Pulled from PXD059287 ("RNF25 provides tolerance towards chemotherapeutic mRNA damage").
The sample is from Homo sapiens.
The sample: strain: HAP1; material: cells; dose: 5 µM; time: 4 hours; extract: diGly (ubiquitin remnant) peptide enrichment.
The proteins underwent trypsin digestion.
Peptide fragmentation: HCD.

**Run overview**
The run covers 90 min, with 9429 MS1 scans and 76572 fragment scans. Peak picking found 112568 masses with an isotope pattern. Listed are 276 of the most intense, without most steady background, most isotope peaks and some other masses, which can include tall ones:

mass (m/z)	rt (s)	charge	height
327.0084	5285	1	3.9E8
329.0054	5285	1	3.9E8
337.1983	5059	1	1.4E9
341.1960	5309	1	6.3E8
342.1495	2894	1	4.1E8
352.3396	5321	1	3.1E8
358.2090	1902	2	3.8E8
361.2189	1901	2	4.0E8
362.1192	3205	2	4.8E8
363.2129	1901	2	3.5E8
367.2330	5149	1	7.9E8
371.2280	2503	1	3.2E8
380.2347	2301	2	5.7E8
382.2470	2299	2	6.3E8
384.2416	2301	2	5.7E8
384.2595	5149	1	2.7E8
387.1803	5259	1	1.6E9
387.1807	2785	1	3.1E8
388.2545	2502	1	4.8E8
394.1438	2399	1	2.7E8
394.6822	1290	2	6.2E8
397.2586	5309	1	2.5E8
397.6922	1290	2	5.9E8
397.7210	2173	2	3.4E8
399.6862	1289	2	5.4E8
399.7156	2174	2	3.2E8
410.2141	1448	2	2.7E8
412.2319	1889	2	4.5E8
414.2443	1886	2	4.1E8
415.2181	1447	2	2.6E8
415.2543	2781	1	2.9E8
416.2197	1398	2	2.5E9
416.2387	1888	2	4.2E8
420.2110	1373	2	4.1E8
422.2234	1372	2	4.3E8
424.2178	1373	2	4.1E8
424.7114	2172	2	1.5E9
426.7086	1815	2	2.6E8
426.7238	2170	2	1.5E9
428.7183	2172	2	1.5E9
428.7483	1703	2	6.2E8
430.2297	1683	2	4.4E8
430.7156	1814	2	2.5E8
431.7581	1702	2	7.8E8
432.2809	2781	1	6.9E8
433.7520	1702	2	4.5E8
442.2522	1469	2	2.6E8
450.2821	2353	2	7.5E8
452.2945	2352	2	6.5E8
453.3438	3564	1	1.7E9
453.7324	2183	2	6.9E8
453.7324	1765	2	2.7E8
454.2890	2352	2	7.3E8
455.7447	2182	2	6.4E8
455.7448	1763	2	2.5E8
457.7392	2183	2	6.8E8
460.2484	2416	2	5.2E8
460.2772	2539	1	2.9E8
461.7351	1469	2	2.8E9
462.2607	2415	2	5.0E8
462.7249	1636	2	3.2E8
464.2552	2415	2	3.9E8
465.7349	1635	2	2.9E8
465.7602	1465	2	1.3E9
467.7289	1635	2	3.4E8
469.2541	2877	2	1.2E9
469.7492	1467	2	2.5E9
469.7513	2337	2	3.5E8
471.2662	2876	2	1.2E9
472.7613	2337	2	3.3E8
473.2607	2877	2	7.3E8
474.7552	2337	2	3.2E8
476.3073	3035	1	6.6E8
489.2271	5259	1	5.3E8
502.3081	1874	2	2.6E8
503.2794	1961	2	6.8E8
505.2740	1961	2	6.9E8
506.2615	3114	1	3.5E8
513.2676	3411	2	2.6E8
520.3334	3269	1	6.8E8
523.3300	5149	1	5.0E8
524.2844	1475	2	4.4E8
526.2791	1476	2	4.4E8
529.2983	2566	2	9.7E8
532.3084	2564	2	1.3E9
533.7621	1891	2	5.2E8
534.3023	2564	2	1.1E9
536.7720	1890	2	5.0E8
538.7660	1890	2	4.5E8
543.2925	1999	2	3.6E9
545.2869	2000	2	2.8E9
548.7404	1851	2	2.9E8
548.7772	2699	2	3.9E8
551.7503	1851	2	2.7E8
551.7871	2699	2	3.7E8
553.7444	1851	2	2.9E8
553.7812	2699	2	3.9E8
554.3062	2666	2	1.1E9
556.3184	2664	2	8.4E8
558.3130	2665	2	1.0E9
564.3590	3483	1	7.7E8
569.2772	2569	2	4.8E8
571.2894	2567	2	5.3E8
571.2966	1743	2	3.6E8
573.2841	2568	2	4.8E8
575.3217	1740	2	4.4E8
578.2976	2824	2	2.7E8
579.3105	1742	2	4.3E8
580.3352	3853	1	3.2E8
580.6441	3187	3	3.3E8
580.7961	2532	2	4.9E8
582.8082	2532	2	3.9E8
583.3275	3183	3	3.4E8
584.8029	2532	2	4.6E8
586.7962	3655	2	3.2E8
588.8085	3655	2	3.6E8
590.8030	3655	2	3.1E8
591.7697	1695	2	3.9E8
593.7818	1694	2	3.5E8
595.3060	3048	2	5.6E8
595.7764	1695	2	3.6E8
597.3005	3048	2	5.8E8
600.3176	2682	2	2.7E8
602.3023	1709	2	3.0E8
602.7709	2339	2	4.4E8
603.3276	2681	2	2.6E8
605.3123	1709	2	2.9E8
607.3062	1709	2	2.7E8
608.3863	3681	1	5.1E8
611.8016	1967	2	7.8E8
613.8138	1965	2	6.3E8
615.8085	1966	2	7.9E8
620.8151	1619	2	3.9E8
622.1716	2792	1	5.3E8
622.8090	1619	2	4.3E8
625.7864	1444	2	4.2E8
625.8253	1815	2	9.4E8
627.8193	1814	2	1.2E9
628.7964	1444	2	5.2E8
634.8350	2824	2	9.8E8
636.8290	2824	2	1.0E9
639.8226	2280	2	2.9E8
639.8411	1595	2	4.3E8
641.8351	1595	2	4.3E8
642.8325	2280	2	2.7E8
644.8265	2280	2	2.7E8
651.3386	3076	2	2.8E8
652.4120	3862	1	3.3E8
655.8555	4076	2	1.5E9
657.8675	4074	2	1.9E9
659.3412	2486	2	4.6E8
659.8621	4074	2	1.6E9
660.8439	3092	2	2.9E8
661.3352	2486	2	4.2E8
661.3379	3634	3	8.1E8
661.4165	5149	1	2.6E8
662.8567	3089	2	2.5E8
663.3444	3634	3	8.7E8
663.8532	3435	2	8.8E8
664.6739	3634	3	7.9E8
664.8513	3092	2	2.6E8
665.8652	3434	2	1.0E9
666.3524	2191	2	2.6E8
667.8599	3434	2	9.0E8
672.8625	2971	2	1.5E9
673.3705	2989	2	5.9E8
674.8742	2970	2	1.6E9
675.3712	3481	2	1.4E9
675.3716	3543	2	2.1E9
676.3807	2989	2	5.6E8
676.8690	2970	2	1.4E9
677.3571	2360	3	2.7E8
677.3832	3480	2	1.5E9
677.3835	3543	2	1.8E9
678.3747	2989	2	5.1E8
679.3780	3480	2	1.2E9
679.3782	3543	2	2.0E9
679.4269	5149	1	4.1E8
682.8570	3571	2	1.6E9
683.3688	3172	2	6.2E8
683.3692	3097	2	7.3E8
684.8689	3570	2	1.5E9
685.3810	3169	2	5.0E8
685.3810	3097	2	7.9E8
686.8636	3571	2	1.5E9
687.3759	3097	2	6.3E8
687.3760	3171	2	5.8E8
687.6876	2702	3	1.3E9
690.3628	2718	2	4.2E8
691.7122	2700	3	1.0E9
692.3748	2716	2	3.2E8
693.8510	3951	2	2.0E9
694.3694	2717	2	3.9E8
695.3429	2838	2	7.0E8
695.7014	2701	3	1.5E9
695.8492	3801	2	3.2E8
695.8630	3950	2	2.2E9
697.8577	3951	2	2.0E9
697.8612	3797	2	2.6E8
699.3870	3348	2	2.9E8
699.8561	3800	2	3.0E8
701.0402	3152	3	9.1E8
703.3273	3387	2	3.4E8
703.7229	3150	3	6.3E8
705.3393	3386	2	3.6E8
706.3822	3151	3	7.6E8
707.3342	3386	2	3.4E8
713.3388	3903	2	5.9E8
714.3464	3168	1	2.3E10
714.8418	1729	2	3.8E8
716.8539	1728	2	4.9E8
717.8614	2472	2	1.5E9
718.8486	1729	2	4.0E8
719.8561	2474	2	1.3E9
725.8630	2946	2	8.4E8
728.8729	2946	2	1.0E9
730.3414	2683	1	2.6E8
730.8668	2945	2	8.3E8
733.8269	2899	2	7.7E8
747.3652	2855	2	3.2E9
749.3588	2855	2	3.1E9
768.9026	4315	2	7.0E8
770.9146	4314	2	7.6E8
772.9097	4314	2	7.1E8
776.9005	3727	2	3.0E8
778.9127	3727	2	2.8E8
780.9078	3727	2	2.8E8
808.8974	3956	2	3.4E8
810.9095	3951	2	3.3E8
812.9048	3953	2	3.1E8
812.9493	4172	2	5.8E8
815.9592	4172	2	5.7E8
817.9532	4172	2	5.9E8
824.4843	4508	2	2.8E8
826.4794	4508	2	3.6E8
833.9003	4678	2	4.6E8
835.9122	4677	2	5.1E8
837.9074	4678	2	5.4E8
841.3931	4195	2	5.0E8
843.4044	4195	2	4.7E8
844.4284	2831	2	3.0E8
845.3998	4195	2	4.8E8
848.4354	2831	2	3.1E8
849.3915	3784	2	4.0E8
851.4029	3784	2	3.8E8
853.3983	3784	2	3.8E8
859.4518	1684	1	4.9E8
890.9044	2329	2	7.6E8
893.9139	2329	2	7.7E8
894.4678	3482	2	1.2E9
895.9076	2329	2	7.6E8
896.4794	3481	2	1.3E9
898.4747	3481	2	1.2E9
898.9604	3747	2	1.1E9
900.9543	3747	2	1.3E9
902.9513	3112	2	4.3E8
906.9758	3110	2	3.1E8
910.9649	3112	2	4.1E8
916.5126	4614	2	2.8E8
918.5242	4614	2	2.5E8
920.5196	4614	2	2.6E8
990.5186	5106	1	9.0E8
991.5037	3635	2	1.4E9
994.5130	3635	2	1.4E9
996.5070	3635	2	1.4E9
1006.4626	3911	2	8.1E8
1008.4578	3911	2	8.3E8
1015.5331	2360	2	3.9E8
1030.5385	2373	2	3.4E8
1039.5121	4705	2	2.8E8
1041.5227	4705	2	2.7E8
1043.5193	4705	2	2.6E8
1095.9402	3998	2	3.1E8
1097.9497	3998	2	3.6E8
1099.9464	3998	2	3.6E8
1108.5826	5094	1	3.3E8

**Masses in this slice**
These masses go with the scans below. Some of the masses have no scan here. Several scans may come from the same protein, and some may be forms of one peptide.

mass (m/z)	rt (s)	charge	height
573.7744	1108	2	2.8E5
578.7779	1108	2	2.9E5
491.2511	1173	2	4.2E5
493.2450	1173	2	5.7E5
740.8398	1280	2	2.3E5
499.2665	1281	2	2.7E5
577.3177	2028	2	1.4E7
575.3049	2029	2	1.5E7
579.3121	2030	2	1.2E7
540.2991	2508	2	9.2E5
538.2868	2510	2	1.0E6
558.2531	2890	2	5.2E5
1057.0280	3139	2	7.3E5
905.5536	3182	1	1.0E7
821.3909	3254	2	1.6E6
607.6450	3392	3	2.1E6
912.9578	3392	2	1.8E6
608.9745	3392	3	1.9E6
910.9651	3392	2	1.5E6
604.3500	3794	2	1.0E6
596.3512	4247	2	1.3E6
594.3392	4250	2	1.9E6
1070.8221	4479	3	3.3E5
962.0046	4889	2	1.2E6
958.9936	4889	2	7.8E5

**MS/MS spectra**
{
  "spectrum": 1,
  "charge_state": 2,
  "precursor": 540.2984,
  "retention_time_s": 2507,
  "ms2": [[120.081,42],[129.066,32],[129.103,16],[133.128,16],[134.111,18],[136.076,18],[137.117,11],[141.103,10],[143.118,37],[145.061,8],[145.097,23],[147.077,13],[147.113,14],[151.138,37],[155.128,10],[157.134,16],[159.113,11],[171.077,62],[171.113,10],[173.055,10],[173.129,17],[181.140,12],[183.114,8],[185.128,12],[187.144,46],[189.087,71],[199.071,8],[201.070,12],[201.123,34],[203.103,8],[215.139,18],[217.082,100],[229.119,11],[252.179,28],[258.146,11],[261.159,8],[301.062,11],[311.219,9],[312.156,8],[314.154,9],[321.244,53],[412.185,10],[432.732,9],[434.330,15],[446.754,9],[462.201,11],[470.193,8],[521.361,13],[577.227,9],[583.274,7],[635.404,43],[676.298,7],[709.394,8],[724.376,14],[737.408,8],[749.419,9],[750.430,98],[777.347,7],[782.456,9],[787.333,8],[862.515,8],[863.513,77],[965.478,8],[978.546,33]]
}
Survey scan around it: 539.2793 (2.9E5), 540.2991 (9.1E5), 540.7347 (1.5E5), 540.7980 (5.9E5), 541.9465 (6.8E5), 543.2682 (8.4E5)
Labelled peaks:
mz,ion
151.138,y1+
321.244,y3+
434.330,y4+
521.361,y5+
635.404,y6+
750.430,y7+
863.513,y8+
978.546,y9+
217.082,b2+
133.128,y1-H2O+
134.111,y1-NH3+
252.179,y5-H2O++
199.071,b2-H2O+
312.156,b3-H2O+
189.087,a2+
143.118,int(IG-CO)
171.113,int(IG)
173.129,int(SI-CO)
183.114,int(SI-H2O)
201.123,int(SI)
229.119,int(DL)
258.146,int(SIG)
Best candidate: TDLDNSIGIK[+4.0251] (confidence 0.99)
From: ESF1 homolog (ESF1, Q9H501)

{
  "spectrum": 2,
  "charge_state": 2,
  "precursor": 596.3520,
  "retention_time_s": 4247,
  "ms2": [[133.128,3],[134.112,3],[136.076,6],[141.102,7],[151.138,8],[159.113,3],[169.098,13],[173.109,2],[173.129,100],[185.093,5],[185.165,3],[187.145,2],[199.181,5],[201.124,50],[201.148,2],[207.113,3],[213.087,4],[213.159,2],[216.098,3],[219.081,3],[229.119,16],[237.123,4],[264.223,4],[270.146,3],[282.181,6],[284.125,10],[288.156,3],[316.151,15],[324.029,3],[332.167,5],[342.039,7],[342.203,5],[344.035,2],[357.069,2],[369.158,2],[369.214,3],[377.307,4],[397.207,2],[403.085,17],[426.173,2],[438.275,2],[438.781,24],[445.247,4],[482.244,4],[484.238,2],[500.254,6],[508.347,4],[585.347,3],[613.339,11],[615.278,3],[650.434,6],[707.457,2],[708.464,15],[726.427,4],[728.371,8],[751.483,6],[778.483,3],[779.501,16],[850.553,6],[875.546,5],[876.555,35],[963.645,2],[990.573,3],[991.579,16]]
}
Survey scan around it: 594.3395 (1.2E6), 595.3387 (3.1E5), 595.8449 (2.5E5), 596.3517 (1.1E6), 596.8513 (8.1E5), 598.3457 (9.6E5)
Labelled peaks:
mz,ion
151.138,y1+
264.223,y2+
377.307,y3+
508.347,y4+
708.464,y6+
779.501,y7+
876.555,y8+
438.781,y8++
991.579,y9+
201.124,b2+
316.151,b3+
484.238,b5+
133.128,y1-H2O+
134.112,y1-NH3+
173.129,a2+
288.156,a3+
141.102,int(PA-CO)
169.098,int(PA)
185.093,int(DP-CO)
213.087,int(DP)
219.081,int(SM)
229.119,int(ID)
282.181,int(PAL)
284.125,int(DPA)
332.167,int(LSM)
369.214,int(PALS)
397.207,int(IDPA)
445.247,int(LSML)
500.254,int(PALSM)
613.339,int(PALSML)
Best candidate: SIDPALSMLIK[+4.0251] (confidence 0.99)
From: ESF1 homolog (ESF1, Q9H501)

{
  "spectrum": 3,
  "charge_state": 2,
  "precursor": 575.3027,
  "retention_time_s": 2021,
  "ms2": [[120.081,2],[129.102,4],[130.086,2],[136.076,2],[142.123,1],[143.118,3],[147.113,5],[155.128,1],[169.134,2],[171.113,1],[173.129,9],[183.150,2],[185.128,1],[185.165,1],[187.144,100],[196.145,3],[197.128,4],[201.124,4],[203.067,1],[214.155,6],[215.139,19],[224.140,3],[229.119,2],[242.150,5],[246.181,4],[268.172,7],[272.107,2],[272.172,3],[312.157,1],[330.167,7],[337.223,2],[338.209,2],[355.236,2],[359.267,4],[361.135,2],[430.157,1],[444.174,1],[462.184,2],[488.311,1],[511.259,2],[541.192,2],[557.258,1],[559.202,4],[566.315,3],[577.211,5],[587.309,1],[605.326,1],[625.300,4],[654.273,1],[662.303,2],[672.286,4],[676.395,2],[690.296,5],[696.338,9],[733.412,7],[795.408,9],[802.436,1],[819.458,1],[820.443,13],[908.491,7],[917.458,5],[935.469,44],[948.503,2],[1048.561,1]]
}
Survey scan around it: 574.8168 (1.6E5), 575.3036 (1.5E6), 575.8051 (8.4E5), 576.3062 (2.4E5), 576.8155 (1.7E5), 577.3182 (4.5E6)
Labelled peaks:
mz,ion
147.113,y1+
246.181,y2+
359.267,y3+
488.311,y4+
676.395,y6+
733.412,y7+
820.443,y8+
935.469,y9+
1048.561,y10+
215.139,b2+
330.167,b3+
662.303,b7+
129.102,y1-H2O+
130.086,y1-NH3+
802.436,y8-H2O+
917.458,y9-H2O+
197.128,b2-H2O+
312.157,b3-H2O+
557.258,b6-H2O+
187.144,a2+
201.124,int(LD-CO)
203.067,int(DS)
229.119,int(LD)
361.135,int(DSGT)
Best candidate: TLDSGTSEIVK (confidence 0.99)
From: ESF1 homolog (ESF1, Q9H501)

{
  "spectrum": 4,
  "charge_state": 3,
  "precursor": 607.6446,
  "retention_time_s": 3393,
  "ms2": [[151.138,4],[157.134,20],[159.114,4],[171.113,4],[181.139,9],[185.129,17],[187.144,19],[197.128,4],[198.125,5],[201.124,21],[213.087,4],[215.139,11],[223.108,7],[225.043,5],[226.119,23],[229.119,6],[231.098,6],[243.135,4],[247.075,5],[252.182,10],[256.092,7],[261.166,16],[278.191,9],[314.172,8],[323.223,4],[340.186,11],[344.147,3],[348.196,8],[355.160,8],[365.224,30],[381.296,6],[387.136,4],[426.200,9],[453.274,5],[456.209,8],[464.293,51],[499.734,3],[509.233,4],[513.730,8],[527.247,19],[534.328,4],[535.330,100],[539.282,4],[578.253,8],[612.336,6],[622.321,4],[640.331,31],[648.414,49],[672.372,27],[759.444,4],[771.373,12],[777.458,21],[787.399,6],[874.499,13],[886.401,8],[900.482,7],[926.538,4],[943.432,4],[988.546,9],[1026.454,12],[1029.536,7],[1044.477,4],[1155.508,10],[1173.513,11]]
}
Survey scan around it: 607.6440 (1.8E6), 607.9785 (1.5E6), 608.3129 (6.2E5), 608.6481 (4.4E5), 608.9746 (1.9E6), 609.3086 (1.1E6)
Labelled peaks:
mz,ion
181.139,y1+
278.191,y2+
365.224,y3+
464.293,y4+
535.330,y5+
648.414,y6+
777.458,y7+
456.209,b4+
527.247,b5+
640.331,b6+
771.373,b7+
886.401,b8+
1044.477,b10+
1173.513,b11+
261.166,y2-NH3+
348.196,y3-NH3+
759.444,y7-H2O+
509.233,b5-H2O+
622.321,b6-H2O+
1026.454,b10-H2O+
1155.508,b11-H2O+
171.113,a2+
612.336,a6+
157.134,int(AI-CO)
185.129,int(AI)
198.125,int(PQ-CO)
213.087,int(TE-H2O)
215.139,int(EI-CO)
226.119,int(PQ)
231.098,int(TE)
243.135,int(EI)
247.075,int(MD)
314.172,int(EAI)
355.160,int(PQE)
426.200,int(PQEA)
539.282,int(PQEAI)
Best candidate: TPQEAIMDGTEIAVSPR[+6.0201] (confidence 0.99)
From: E3 ubiquitin-protein ligase RING1 (RING1, Q06587)

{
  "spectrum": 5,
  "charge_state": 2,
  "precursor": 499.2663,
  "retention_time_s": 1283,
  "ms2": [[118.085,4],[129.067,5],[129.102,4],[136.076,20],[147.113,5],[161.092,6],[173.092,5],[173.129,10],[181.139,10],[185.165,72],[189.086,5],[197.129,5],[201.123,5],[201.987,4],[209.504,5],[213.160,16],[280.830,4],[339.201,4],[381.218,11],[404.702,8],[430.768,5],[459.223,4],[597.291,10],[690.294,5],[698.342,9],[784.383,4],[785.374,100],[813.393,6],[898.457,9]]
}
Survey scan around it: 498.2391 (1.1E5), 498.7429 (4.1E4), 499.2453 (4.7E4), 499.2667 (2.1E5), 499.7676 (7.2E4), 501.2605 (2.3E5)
Labelled peaks:
mz,ion
181.139,y1+
381.218,y3+
597.291,y5+
698.342,y6+
785.374,y7+
898.457,y8+
213.160,b2+
185.165,a2+
161.092,int(ST-CO)
173.129,int(IS-CO)
189.086,int(ST)
201.123,int(IS)
Best candidate: VISTTDAER[+6.0201] (confidence 0.99)
From: Phosphoacetylglucosamine mutase (PGM3, O95394)

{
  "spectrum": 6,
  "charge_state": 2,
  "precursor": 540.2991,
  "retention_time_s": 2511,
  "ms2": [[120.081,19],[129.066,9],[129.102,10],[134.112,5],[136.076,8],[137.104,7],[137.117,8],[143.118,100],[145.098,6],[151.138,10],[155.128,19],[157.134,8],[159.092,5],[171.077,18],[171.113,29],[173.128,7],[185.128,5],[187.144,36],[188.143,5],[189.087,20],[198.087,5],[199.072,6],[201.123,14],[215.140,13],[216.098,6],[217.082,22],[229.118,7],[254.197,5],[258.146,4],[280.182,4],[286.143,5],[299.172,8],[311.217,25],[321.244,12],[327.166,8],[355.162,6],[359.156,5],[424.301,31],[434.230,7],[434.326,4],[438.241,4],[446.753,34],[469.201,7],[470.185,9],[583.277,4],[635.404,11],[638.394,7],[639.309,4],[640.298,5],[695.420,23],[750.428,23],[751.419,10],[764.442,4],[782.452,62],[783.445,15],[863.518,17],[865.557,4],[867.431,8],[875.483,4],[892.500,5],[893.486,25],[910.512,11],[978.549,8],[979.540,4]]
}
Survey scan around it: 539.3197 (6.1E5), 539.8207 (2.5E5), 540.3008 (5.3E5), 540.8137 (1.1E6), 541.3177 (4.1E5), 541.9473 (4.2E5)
The same precursor as scan 1 and at about the same time. Shared peaks include scan 1's b2+, y1+, y3+, y4+, y6+, y7+, y8+ and y9+.
Labelled peaks:
mz,ion
151.138,y1+
321.244,y3+
434.326,y4+
635.404,y6+
750.428,y7+
863.518,y8+
978.549,y9+
217.082,b2+
134.112,y1-NH3+
199.072,b2-H2O+
189.087,a2+
Best candidate: TDLDNSIGIK[+4.0251] (confidence 0.99)
From: ESF1 homolog (ESF1, Q9H501)

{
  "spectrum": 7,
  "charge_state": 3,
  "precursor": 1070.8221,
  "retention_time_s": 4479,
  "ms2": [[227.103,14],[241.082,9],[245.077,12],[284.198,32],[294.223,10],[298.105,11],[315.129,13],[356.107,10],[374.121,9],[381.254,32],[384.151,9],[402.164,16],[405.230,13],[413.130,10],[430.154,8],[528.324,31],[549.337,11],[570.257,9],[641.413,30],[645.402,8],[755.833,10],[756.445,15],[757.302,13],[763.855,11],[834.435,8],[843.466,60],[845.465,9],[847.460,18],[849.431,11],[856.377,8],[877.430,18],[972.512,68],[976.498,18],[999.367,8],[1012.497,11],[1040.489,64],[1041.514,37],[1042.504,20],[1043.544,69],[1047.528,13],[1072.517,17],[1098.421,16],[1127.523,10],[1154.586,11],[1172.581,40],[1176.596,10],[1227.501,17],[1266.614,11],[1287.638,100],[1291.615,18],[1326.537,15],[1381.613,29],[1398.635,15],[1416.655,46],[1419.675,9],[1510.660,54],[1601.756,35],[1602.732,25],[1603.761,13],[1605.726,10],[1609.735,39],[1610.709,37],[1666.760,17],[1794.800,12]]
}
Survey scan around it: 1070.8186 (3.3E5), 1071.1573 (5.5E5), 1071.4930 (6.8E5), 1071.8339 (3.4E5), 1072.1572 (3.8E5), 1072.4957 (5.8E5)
Labelled peaks:
mz,ion
294.223,y2+
381.254,y3+
528.324,y4+
641.413,y5+
756.445,y6+
843.466,y7+
972.512,y8+
1043.544,y9+
1172.581,y10+
1287.638,y11+
1416.655,y12+
1601.756,y14+
284.198,b3+
877.430,b7+
1040.489,b8+
1381.613,b11+
1510.660,b12+
755.833,b12++
1609.735,b13+
1666.760,b14+
1794.800,b15+
1154.586,y10-H2O+
1398.635,y12-H2O+
763.855,y13-H2O++
849.431,a7+
1012.497,a8+
1605.726,parent++
227.103,int(PE)
245.077,int(ED)
315.129,int(GQE)
374.121,int(EDE)
Best candidate: ALVLDC[+125.0477]HYPEDEVGQEDEAESDIFSIR[+6.0201] (confidence 0.90)
From: Complement component 1 Q subcomponent-binding protein, mitochondrial (C1QBP, Q07021)

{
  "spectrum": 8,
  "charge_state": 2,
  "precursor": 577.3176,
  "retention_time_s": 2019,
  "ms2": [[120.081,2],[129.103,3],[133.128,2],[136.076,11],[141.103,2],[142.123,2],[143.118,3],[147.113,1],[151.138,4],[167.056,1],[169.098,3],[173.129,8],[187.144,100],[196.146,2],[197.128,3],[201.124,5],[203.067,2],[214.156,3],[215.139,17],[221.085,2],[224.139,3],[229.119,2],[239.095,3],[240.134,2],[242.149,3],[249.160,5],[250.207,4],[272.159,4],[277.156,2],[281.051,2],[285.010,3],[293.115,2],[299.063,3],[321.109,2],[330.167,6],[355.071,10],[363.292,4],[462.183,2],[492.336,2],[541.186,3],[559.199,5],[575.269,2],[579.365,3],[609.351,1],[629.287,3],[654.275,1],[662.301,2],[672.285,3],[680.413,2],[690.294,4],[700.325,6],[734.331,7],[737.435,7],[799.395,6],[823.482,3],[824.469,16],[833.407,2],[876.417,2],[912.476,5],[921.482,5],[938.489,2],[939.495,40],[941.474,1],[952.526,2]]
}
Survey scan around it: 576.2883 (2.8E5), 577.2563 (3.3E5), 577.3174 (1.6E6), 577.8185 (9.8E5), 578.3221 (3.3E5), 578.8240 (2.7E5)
Compared with scan 3, this peptide measures about 4.03 Da heavier. The peaks in common include scan 3's b2+, b3+ and b7+. Shifted by that mass: that scan's y1+ to 151.138, y2+ to 250.207, y3+ to 363.292, y4+ to 492.336, y6+ to 680.413.
Labelled peaks:
mz,ion
151.138,y1+
250.207,y2+
363.292,y3+
492.336,y4+
579.365,y5+
680.413,y6+
737.435,y7+
824.469,y8+
939.495,y9+
215.139,b2+
330.167,b3+
575.269,b6+
662.301,b7+
133.128,y1-H2O+
921.482,y9-H2O+
197.128,b2-H2O+
187.144,a2+
201.124,int(LD-CO)
203.067,int(DS)
229.119,int(LD)
Best candidate: TLDSGTSEIVK[+4.0251] (confidence 0.99)
From: ESF1 homolog (ESF1, Q9H501)

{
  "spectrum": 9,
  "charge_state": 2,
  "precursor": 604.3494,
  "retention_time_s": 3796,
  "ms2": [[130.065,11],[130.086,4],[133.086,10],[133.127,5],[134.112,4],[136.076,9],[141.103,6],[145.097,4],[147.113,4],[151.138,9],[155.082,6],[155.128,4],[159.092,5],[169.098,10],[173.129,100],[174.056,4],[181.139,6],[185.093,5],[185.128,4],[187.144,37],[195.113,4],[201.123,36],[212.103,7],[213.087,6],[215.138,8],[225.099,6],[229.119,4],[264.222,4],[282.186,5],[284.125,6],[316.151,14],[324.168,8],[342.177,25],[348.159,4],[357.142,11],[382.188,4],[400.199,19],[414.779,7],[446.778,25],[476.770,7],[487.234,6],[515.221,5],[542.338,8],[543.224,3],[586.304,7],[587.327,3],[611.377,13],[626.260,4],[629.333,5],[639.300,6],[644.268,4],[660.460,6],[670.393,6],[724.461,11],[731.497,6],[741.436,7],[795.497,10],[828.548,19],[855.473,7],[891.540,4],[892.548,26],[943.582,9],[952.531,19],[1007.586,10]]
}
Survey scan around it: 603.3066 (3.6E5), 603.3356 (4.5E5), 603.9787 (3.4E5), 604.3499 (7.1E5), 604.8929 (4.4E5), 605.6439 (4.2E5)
Compared with scan 2, this peptide measures about 15.99 Da heavier. Shared peaks include scan 2's b2+, b3+, y1+ and y2+. Moved by the same mass, divided by the ion's charge: that scan's y6+ to 724.461, y7+ to 795.497, y8+ to 892.548, y8++ to 446.778, y9+ to 1007.586.
Labelled peaks:
mz,ion
151.138,y1+
264.222,y2+
611.377,y5+
724.461,y6+
795.497,y7+
892.548,y8+
446.778,y8++
1007.586,y9+
201.123,b2+
316.151,b3+
133.127,y1-H2O+
134.112,y1-NH3+
660.460,y6-CH4SO+
731.497,y7-CH4SO+
828.548,y8-CH4SO+
414.779,y8-CH4SO++
943.582,y9-CH4SO+
173.129,a2+
284.125,int(DPA)
348.159,int(LSM[+15.9949])
629.333,int(PALSM[+15.9949]L)
Best candidate: SIDPALSM[+15.9949]LIK[+4.0251] (confidence 0.99)
From: ESF1 homolog (ESF1, Q9H501)

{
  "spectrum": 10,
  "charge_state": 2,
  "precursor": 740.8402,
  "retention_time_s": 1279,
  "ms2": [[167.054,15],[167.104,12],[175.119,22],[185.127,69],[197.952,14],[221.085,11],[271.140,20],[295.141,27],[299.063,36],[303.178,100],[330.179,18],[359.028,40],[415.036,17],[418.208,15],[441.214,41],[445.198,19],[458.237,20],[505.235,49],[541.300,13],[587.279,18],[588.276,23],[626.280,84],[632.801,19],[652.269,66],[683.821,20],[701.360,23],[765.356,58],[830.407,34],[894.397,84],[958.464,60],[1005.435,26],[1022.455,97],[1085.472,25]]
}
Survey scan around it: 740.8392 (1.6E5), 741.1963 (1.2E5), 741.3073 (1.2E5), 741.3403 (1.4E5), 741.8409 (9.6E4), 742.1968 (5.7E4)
Labelled peaks:
mz,ion
175.119,y1+
303.178,y2+
418.208,y3+
505.235,y4+
652.269,y5+
765.356,y6+
894.397,y7+
1022.455,y8+
632.801,y9++
587.279,b4+
588.276,y5-CH4SO+
701.360,y6-CH4SO+
958.464,y8-CH4SO+
1005.435,y8-NH3+
441.214,b3-H2O+
330.179,int(SK[+114.0429])
458.237,int(SK[+114.0429]Q)
Best candidate: [+42.0106]-SSK[+114.0429]QEIM[+15.9949]SDQR (confidence 0.99)
From: ESF1 homolog (ESF1, Q9H501)

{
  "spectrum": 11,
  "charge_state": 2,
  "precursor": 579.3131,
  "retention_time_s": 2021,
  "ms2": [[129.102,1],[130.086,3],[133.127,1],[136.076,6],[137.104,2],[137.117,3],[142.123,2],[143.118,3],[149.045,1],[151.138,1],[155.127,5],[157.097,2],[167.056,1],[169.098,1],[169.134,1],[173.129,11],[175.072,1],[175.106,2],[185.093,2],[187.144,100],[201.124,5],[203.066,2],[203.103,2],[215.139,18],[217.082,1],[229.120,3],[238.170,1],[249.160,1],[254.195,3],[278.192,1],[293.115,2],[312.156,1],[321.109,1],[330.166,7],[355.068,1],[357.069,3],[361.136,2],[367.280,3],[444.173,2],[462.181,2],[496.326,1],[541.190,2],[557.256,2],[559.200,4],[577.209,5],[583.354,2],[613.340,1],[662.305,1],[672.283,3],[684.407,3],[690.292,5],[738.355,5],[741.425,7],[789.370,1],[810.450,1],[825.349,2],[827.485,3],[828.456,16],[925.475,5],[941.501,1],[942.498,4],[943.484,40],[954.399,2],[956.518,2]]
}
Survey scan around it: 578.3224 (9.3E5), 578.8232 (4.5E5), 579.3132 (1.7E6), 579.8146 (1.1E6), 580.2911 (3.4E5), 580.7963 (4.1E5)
Relative to scan 3, this peptide measures about 8.02 Da heavier. Shared peaks include scan 3's b2+, b3+ and b7+. Moved by the same mass: scan 3's y2+ to 254.195, y3+ to 367.280, y4+ to 496.326, y6+ to 684.407, y7+ to 741.425.
Labelled peaks:
mz,ion
155.127,y1+
254.195,y2+
367.280,y3+
496.326,y4+
583.354,y5+
684.407,y6+
741.425,y7+
828.456,y8+
943.484,y9+
215.139,b2+
330.166,b3+
662.305,b7+
137.117,y1-H2O+
810.450,y8-H2O+
925.475,y9-H2O+
312.156,b3-H2O+
557.256,b6-H2O+
187.144,a2+
175.072,int(DS-CO)
201.124,int(LD-CO)
203.066,int(DS)
217.082,int(SE)
229.120,int(LD)
361.136,int(DSGT)
Best candidate: TLDSGTSEIVK[+8.0142] (confidence 0.99)
From: ESF1 homolog (ESF1, Q9H501)

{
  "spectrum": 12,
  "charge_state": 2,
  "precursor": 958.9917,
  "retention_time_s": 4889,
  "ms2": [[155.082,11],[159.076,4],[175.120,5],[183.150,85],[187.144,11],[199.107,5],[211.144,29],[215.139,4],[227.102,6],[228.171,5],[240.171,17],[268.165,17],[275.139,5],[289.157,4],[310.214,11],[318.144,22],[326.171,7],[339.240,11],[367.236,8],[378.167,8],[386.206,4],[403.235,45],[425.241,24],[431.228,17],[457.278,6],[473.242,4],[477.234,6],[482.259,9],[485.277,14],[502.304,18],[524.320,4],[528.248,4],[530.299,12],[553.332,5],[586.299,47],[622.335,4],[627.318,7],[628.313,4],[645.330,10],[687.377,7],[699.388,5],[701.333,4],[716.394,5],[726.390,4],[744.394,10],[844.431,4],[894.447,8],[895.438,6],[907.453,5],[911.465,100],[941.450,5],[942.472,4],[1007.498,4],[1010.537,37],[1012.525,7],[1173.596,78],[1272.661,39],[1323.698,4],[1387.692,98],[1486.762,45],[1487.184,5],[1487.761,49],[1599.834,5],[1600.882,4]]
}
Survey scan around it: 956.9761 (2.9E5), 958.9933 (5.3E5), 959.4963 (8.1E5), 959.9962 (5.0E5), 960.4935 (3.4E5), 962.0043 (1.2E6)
Labelled peaks:
mz,ion
175.120,y1+
586.299,y4+
701.333,y5+
911.465,y7+
1010.537,y8+
1173.596,y9+
1272.661,y10+
1387.692,y11+
1486.762,y12+
1599.834,y13+
318.144,b3+
431.228,b4+
530.299,b5+
645.330,b6+
744.394,b7+
907.453,b8+
894.447,y7-NH3+
628.313,y10-NH3++
627.318,b6-H2O+
726.390,b7-H2O+
403.235,a4+
502.304,a5+
155.082,int(GP)
183.150,int(PI-CO)
211.144,int(PI)
268.165,int(GPI)
310.214,int(PIV)
326.171,int(PLD)
367.236,int(GPIV)
378.167,int(DVY)
425.241,int(PIVD)
473.242,int(PLDF)
477.234,int(VDVY)
687.377,int(PIVDVY)
1487.761,y12+ 13C
Best candidate: YGPIVDVYVPLDFYTR (confidence 0.99)
From: Serine/arginine-rich splicing factor 10 (SRSF10, O75494)

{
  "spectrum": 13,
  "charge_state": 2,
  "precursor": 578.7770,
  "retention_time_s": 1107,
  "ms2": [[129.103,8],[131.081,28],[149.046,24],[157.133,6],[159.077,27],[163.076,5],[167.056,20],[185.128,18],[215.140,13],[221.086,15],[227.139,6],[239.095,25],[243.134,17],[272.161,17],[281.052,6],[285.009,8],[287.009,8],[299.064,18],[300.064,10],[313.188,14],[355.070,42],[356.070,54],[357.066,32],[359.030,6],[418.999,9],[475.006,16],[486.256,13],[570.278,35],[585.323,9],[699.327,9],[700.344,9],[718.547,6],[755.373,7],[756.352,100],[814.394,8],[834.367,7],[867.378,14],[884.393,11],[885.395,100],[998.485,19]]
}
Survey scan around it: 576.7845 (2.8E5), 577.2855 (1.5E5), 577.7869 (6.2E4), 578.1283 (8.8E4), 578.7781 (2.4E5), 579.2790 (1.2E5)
Labelled peaks:
mz,ion
185.128,y1+
313.188,y2+
570.278,y4+
699.327,y5+
756.352,y6+
885.395,y7+
998.485,y8+
159.077,b2+
272.161,b3+
867.378,y7-H2O+
131.081,a2+
215.140,int(IE-CO)
243.134,int(IE)
Best candidate: SAIEGEQEQR[+10.0083] (confidence 0.99)
From: Prolyl 3-hydroxylase 3 (P3H3, Q8IVL6)

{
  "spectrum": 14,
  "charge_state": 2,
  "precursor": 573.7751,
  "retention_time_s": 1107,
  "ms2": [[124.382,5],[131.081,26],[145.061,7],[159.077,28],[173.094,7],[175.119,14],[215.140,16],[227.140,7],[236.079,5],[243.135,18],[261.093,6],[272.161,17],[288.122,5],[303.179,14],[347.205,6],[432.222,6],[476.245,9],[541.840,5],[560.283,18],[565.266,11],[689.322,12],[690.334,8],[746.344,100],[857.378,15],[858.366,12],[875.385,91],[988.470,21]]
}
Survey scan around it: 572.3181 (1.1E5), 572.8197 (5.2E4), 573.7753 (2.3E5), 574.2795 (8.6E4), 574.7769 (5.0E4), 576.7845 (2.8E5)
Relative to scan 13, the neutral mass is about 10.00 Da lighter. Shared peaks include scan 13's b2+ and b3+. Shifted by that mass: that scan's y1+ to 175.119, y2+ to 303.179, y4+ to 560.283, y5+ to 689.322, y6+ to 746.344.
Labelled peaks:
mz,ion
175.119,y1+
303.179,y2+
432.222,y3+
560.283,y4+
689.322,y5+
746.344,y6+
875.385,y7+
988.470,y8+
159.077,b2+
272.161,b3+
857.378,y7-H2O+
858.366,y7-NH3+
131.081,a2+
565.266,parent-NH3++
215.140,int(IE-CO)
243.135,int(IE)
Best candidate: SAIEGEQEQR (confidence 0.99)
From: Prolyl 3-hydroxylase 3 (P3H3, Q8IVL6)

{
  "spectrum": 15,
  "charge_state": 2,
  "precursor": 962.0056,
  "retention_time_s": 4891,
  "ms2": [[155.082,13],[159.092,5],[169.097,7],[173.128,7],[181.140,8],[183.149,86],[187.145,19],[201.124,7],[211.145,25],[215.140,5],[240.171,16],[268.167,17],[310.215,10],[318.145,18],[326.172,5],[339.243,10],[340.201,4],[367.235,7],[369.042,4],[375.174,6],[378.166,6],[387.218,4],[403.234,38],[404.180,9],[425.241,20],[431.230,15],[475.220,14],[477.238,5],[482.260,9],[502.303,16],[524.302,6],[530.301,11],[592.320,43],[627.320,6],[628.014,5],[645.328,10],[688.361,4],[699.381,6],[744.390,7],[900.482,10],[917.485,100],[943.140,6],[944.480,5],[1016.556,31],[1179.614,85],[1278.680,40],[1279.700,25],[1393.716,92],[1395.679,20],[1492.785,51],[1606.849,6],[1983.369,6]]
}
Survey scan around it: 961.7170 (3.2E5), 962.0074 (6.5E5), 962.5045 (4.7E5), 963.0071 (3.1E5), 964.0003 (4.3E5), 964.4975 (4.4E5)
Relative to scan 12, the neutral mass is about 6.03 Da heavier. The peaks in common include scan 12's b3+, b4+, b5+, b6+ and b7+. Shifted by that mass: scan 12's y4+ to 592.320, y7+ to 917.485, y8+ to 1016.556, y9+ to 1179.614, y10+ to 1278.680.
Labelled peaks:
mz,ion
181.140,y1+
592.320,y4+
917.485,y7+
1016.556,y8+
1179.614,y9+
1278.680,y10+
1393.716,y11+
1492.785,y12+
318.145,b3+
431.230,b4+
530.301,b5+
645.328,b6+
744.390,b7+
688.361,y11-H2O++
627.320,b6-H2O+
403.234,a4+
502.303,a5+
155.082,int(GP)
183.149,int(PI-CO)
211.145,int(PI)
268.167,int(GPI)
310.215,int(PIV)
326.172,int(PLD)
367.235,int(GPIV)
378.166,int(DVY)
425.241,int(PIVD)
477.238,int(VDVY)
Best candidate: YGPIVDVYVPLDFYTR[+6.0201] (confidence 0.99)
From: Serine/arginine-rich splicing factor 10 (SRSF10, O75494)

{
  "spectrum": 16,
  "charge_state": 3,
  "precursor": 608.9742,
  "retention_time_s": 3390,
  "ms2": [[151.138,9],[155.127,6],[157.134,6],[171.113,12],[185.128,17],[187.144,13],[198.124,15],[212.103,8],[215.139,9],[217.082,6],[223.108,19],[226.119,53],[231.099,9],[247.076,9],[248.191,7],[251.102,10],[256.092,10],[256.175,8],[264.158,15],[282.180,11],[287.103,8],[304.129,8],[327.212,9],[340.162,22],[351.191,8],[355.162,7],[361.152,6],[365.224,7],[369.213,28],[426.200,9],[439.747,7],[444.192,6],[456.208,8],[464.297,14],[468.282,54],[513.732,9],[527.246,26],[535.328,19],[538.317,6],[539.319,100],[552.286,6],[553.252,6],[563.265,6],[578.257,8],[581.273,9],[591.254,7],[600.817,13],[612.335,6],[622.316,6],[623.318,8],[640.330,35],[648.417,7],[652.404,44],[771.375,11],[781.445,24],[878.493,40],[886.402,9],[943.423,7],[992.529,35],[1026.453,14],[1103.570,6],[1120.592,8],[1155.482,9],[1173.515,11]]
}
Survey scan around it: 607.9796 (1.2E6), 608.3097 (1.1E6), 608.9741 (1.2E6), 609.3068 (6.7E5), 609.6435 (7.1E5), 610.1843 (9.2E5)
Relative to scan 4, the neutral mass is about 3.99 Da heavier. Shared peaks include scan 4's b4+, b5+, b6+, b7+, b8+ and b11+. Moved by the same mass: scan 4's y1+ to 185.128, y2+ to 282.180, y3+ to 369.213, y4+ to 468.282, y5+ to 539.319.
Labelled peaks:
mz,ion
185.128,y1+
282.180,y2+
369.213,y3+
468.282,y4+
539.319,y5+
652.404,y6+
781.445,y7+
456.208,b4+
527.246,b5+
640.330,b6+
771.375,b7+
886.402,b8+
943.423,b9+
1173.515,b11+
622.316,b6-H2O+
1026.453,b10-H2O+
171.113,a2+
612.335,a6+
198.124,int(PQ-CO)
226.119,int(PQ)
231.099,int(TE)
247.076,int(MD)
355.162,int(PQE)
426.200,int(PQEA)
Best candidate: TPQEAIMDGTEIAVSPR[+10.0083] (confidence 0.99)
From: E3 ubiquitin-protein ligase RING1 (RING1, Q06587)

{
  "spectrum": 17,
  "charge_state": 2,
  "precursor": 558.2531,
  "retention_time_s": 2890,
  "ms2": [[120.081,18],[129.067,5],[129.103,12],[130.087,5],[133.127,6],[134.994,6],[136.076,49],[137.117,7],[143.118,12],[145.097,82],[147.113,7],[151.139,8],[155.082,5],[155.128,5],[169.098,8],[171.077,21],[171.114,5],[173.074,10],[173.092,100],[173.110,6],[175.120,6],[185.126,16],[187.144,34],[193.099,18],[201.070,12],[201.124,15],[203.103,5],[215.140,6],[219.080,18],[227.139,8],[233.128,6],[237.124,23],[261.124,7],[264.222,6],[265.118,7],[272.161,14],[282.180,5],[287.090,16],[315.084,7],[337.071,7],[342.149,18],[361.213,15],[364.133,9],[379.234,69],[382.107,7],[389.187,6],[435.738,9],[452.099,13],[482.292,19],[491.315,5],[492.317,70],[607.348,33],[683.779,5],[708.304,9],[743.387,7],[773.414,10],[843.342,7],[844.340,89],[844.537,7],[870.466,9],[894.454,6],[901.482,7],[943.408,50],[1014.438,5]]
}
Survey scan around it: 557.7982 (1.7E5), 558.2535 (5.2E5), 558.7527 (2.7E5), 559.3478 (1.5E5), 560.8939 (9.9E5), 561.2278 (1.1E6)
Labelled peaks: nothing assigned
Best candidate: unassigned

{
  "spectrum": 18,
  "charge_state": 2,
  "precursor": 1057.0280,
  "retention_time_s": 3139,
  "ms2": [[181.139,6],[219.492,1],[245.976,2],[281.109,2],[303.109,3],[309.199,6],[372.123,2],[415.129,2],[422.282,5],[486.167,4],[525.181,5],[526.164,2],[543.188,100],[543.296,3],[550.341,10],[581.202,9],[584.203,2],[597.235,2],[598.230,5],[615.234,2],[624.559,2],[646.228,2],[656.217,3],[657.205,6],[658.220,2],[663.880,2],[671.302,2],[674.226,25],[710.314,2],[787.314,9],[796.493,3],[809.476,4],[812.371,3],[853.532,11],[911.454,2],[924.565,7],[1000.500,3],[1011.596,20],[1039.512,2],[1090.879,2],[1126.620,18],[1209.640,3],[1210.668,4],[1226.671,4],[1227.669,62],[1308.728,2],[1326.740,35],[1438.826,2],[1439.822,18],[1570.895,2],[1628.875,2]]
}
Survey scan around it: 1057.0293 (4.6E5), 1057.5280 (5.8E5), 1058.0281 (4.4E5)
Labelled peaks: nothing assigned
Best candidate: no peptide assigned

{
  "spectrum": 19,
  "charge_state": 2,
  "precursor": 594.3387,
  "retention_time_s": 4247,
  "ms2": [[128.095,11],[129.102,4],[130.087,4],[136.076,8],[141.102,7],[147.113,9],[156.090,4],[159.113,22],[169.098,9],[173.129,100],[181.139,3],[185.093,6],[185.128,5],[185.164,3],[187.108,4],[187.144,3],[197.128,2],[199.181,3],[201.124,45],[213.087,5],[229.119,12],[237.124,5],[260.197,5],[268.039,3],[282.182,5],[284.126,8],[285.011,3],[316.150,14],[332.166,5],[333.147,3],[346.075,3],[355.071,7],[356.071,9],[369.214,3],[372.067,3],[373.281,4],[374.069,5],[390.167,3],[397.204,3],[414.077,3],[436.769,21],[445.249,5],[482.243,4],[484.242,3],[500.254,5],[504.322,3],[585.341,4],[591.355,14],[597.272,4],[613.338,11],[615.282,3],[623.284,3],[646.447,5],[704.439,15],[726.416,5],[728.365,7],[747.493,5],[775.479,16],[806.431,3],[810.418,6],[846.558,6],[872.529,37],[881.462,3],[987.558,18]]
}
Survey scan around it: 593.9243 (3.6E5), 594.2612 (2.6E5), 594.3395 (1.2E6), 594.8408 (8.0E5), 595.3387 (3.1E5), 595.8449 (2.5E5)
Relative to scan 2, the neutral mass is about 4.03 Da lighter. Recurring here: that scan's b2+, b3+ and b5+. Shifted by that mass: that scan's y1+ to 147.113, y2+ to 260.197, y3+ to 373.281, y4+ to 504.322, y6+ to 704.439.
Labelled peaks:
mz,ion
147.113,y1+
260.197,y2+
373.281,y3+
504.322,y4+
591.355,y5+
704.439,y6+
775.479,y7+
872.529,y8+
436.769,y8++
987.558,y9+
201.124,b2+
316.150,b3+
484.242,b5+
129.102,y1-H2O+
130.087,y1-NH3+
173.129,a2+
585.341,parent-H2O++
141.102,int(PA-CO)
169.098,int(PA)
185.093,int(DP-CO)
185.128,int(AL)
213.087,int(DP)
229.119,int(ID)
282.182,int(PAL)
284.126,int(DPA)
332.166,int(LSM)
369.214,int(PALS)
445.249,int(LSML)
500.254,int(PALSM)
613.338,int(PALSML)
Best candidate: SIDPALSMLIK (confidence 0.99)
From: ESF1 homolog (ESF1, Q9H501)

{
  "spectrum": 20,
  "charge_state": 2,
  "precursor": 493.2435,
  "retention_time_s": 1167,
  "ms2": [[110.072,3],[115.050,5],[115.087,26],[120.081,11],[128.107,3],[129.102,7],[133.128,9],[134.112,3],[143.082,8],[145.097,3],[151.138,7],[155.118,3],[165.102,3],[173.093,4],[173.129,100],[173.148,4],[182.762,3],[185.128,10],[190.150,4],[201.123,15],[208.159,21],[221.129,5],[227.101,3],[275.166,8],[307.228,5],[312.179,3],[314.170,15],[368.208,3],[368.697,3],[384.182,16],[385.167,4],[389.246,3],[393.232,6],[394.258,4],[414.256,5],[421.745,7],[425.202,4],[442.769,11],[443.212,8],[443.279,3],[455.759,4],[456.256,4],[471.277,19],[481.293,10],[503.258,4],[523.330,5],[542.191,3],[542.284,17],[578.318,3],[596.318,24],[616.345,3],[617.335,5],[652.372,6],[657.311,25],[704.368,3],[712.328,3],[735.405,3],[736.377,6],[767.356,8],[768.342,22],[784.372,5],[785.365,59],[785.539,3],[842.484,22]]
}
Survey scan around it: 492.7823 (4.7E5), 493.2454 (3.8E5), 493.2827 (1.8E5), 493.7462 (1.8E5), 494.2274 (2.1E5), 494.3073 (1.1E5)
Labelled peaks:
mz,ion
185.128,y1+
314.170,y2+
443.212,y3+
542.284,y4+
657.311,y5+
785.365,y6+
201.123,b2+
425.202,y3-H2O+
767.356,y6-H2O+
768.342,y6-NH3+
384.182,y6-H2O++
173.129,a2+
Best candidate: TVQDVEER[+10.0083] (confidence 0.99)
From: Son of sevenless homolog 2 (SOS2, Q07890)

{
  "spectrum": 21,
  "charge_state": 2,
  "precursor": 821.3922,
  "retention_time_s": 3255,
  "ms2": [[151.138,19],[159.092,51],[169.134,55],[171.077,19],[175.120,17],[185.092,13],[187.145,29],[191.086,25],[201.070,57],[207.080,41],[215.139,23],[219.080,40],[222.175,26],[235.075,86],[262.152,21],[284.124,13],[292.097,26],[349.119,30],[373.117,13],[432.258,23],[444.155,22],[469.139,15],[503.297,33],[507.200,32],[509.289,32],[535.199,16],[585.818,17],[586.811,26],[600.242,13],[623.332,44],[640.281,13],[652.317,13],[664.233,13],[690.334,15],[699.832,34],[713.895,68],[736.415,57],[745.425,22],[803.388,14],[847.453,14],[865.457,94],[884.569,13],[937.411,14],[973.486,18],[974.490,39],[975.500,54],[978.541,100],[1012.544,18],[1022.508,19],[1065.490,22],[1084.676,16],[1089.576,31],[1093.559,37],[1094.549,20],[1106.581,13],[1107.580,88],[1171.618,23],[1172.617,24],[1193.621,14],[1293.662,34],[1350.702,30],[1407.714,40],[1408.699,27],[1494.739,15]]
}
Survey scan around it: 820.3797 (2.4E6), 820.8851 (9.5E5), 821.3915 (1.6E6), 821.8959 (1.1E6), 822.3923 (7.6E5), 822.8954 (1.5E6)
Labelled peaks:
mz,ion
151.138,y1+
222.175,y2+
509.289,y5+
623.332,y6+
736.415,y7+
865.457,y8+
978.541,y9+
1107.580,y10+
1293.662,y11+
1407.714,y13+
1494.739,y14+
235.075,b2+
292.097,b3+
349.119,b4+
535.199,b5+
847.453,y8-H2O+
1089.576,y10-H2O+
171.077,b2-CH4SO+
600.242,b6-CH4SO+
207.080,a2+
507.200,a5+
159.092,imm. W
Best candidate: M[+15.9949]SGGWELELNGTEAK[+4.0251] (confidence 0.99)
From: Complement component 1 Q subcomponent-binding protein, mitochondrial (C1QBP, Q07021)

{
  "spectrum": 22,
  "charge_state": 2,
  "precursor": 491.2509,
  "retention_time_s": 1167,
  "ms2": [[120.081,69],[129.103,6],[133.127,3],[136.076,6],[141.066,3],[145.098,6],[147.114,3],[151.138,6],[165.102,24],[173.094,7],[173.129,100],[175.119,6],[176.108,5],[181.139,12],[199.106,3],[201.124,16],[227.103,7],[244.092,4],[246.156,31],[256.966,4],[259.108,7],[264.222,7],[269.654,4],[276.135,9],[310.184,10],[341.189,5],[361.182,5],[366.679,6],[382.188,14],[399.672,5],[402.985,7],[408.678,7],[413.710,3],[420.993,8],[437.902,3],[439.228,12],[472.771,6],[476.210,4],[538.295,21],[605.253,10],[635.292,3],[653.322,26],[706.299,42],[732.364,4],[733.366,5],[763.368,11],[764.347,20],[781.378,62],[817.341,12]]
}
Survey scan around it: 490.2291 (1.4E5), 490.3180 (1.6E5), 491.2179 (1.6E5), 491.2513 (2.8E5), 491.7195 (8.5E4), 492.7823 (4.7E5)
Relative to scan 20, the neutral mass is about 3.99 Da lighter. Recurring here: that scan's b2+. Shifted by that mass: that scan's y1+ to 181.139, y2+ to 310.184, y3+ to 439.228, y4+ to 538.295, y5+ to 653.322.
Labelled peaks:
mz,ion
181.139,y1+
310.184,y2+
439.228,y3+
538.295,y4+
269.654,y4++
653.322,y5+
781.378,y6+
201.124,b2+
763.368,y6-H2O+
764.347,y6-NH3+
382.188,y6-H2O++
173.129,a2+
244.092,int(QD)
Best candidate: TVQDVEER[+6.0201] (confidence 0.99)
From: Son of sevenless homolog 2 (SOS2, Q07890)

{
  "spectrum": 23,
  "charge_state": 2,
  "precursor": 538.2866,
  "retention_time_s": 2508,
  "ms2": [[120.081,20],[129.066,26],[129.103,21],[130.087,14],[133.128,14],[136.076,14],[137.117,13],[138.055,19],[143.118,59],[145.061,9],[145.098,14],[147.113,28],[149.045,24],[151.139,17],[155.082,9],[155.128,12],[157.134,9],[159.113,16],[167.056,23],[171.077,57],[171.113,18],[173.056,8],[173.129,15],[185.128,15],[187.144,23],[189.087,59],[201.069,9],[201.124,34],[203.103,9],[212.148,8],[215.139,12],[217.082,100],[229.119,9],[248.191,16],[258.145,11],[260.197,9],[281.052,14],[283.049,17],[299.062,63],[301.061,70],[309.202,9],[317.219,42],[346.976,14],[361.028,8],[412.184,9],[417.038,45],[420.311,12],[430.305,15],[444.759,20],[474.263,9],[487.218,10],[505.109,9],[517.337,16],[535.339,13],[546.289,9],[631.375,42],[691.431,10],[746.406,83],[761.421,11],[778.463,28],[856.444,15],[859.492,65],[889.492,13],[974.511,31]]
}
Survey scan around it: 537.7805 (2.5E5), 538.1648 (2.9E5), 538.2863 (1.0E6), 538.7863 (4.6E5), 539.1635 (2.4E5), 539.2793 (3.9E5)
Compared with scan 1, this peptide measures about 4.02 Da lighter. Recurring here: scan 1's b2+. Moved by the same mass: that scan's y1+ to 147.113, y3+ to 317.219, y4+ to 430.305, y5+ to 517.337, y6+ to 631.375.
Labelled peaks:
mz,ion
147.113,y1+
260.197,y2+
317.219,y3+
430.305,y4+
517.337,y5+
631.375,y6+
746.406,y7+
859.492,y8+
974.511,y9+
217.082,b2+
129.103,y1-H2O+
130.087,y1-NH3+
189.087,a2+
258.145,int(SIG)
Best candidate: TDLDNSIGIK (confidence 0.99)
From: ESF1 homolog (ESF1, Q9H501)

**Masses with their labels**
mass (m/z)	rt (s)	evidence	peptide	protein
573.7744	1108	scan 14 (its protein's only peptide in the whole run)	SAIEGEQEQR	P3H3 (rests on one peptide)
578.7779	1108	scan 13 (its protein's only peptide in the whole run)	SAIEGEQEQR[+10.0083]	P3H3 (rests on one peptide)
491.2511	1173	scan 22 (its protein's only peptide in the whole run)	TVQDVEER[+6.0201]	SOS2 (rests on one peptide)
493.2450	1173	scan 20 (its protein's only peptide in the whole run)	TVQDVEER[+10.0083]	SOS2 (rests on one peptide)
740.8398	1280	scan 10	[+42.0106]-SSK[+114.0429]QEIM[+15.9949]SDQR	ESF1
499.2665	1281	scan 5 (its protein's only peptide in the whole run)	VISTTDAER[+6.0201]	PGM3 (rests on one peptide)
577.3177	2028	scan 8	TLDSGTSEIVK[+4.0251]	ESF1
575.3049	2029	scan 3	TLDSGTSEIVK	ESF1
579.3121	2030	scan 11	TLDSGTSEIVK[+8.0142]	ESF1
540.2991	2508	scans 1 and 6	TDLDNSIGIK[+4.0251]	ESF1
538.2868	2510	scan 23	TDLDNSIGIK	ESF1
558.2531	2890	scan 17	unknown	-
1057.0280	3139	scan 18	unknown	-
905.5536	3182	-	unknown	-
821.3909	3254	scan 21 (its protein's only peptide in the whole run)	M[+15.9949]SGGWELELNGTEAK[+4.0251]	C1QBP (rests on one peptide)
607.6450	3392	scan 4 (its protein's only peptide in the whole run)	TPQEAIMDGTEIAVSPR[+6.0201]	RING1 (rests on one peptide)
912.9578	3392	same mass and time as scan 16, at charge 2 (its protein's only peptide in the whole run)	TPQEAIMDGTEIAVSPR[+10.0083]	RING1 (rests on one peptide)
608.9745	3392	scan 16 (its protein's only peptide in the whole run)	TPQEAIMDGTEIAVSPR[+10.0083]	RING1 (rests on one peptide)
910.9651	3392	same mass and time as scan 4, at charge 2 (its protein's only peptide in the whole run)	TPQEAIMDGTEIAVSPR[+6.0201]	RING1 (rests on one peptide)
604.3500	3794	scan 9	SIDPALSM[+15.9949]LIK[+4.0251]	ESF1
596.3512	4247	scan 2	SIDPALSMLIK[+4.0251]	ESF1
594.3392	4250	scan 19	SIDPALSMLIK	ESF1
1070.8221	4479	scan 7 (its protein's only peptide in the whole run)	ALVLDC[+125.0477]HYPEDEVGQEDEAESDIFSIR[+6.0201]	C1QBP (rests on one peptide)
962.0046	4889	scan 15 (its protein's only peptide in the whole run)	YGPIVDVYVPLDFYTR[+6.0201]	SRSF10 (rests on one peptide)
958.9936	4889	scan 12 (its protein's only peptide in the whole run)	YGPIVDVYVPLDFYTR	SRSF10 (rests on one peptide)

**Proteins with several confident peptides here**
- Scans 1, 2, 3, 6, 8, 9, 10, 11, 19 and 23: 4 peptides of ESF1 homolog (ESF1, Q9H501). These scans cover residues 2-12, 129-138, 187-197 and 823-833 of its 851 residues.
- Scans 7 and 21: 2 peptides of Complement component 1 Q subcomponent-binding protein, mitochondrial (C1QBP, Q07021). These scans cover residues 105-119 and 181-207 of its 282 residues.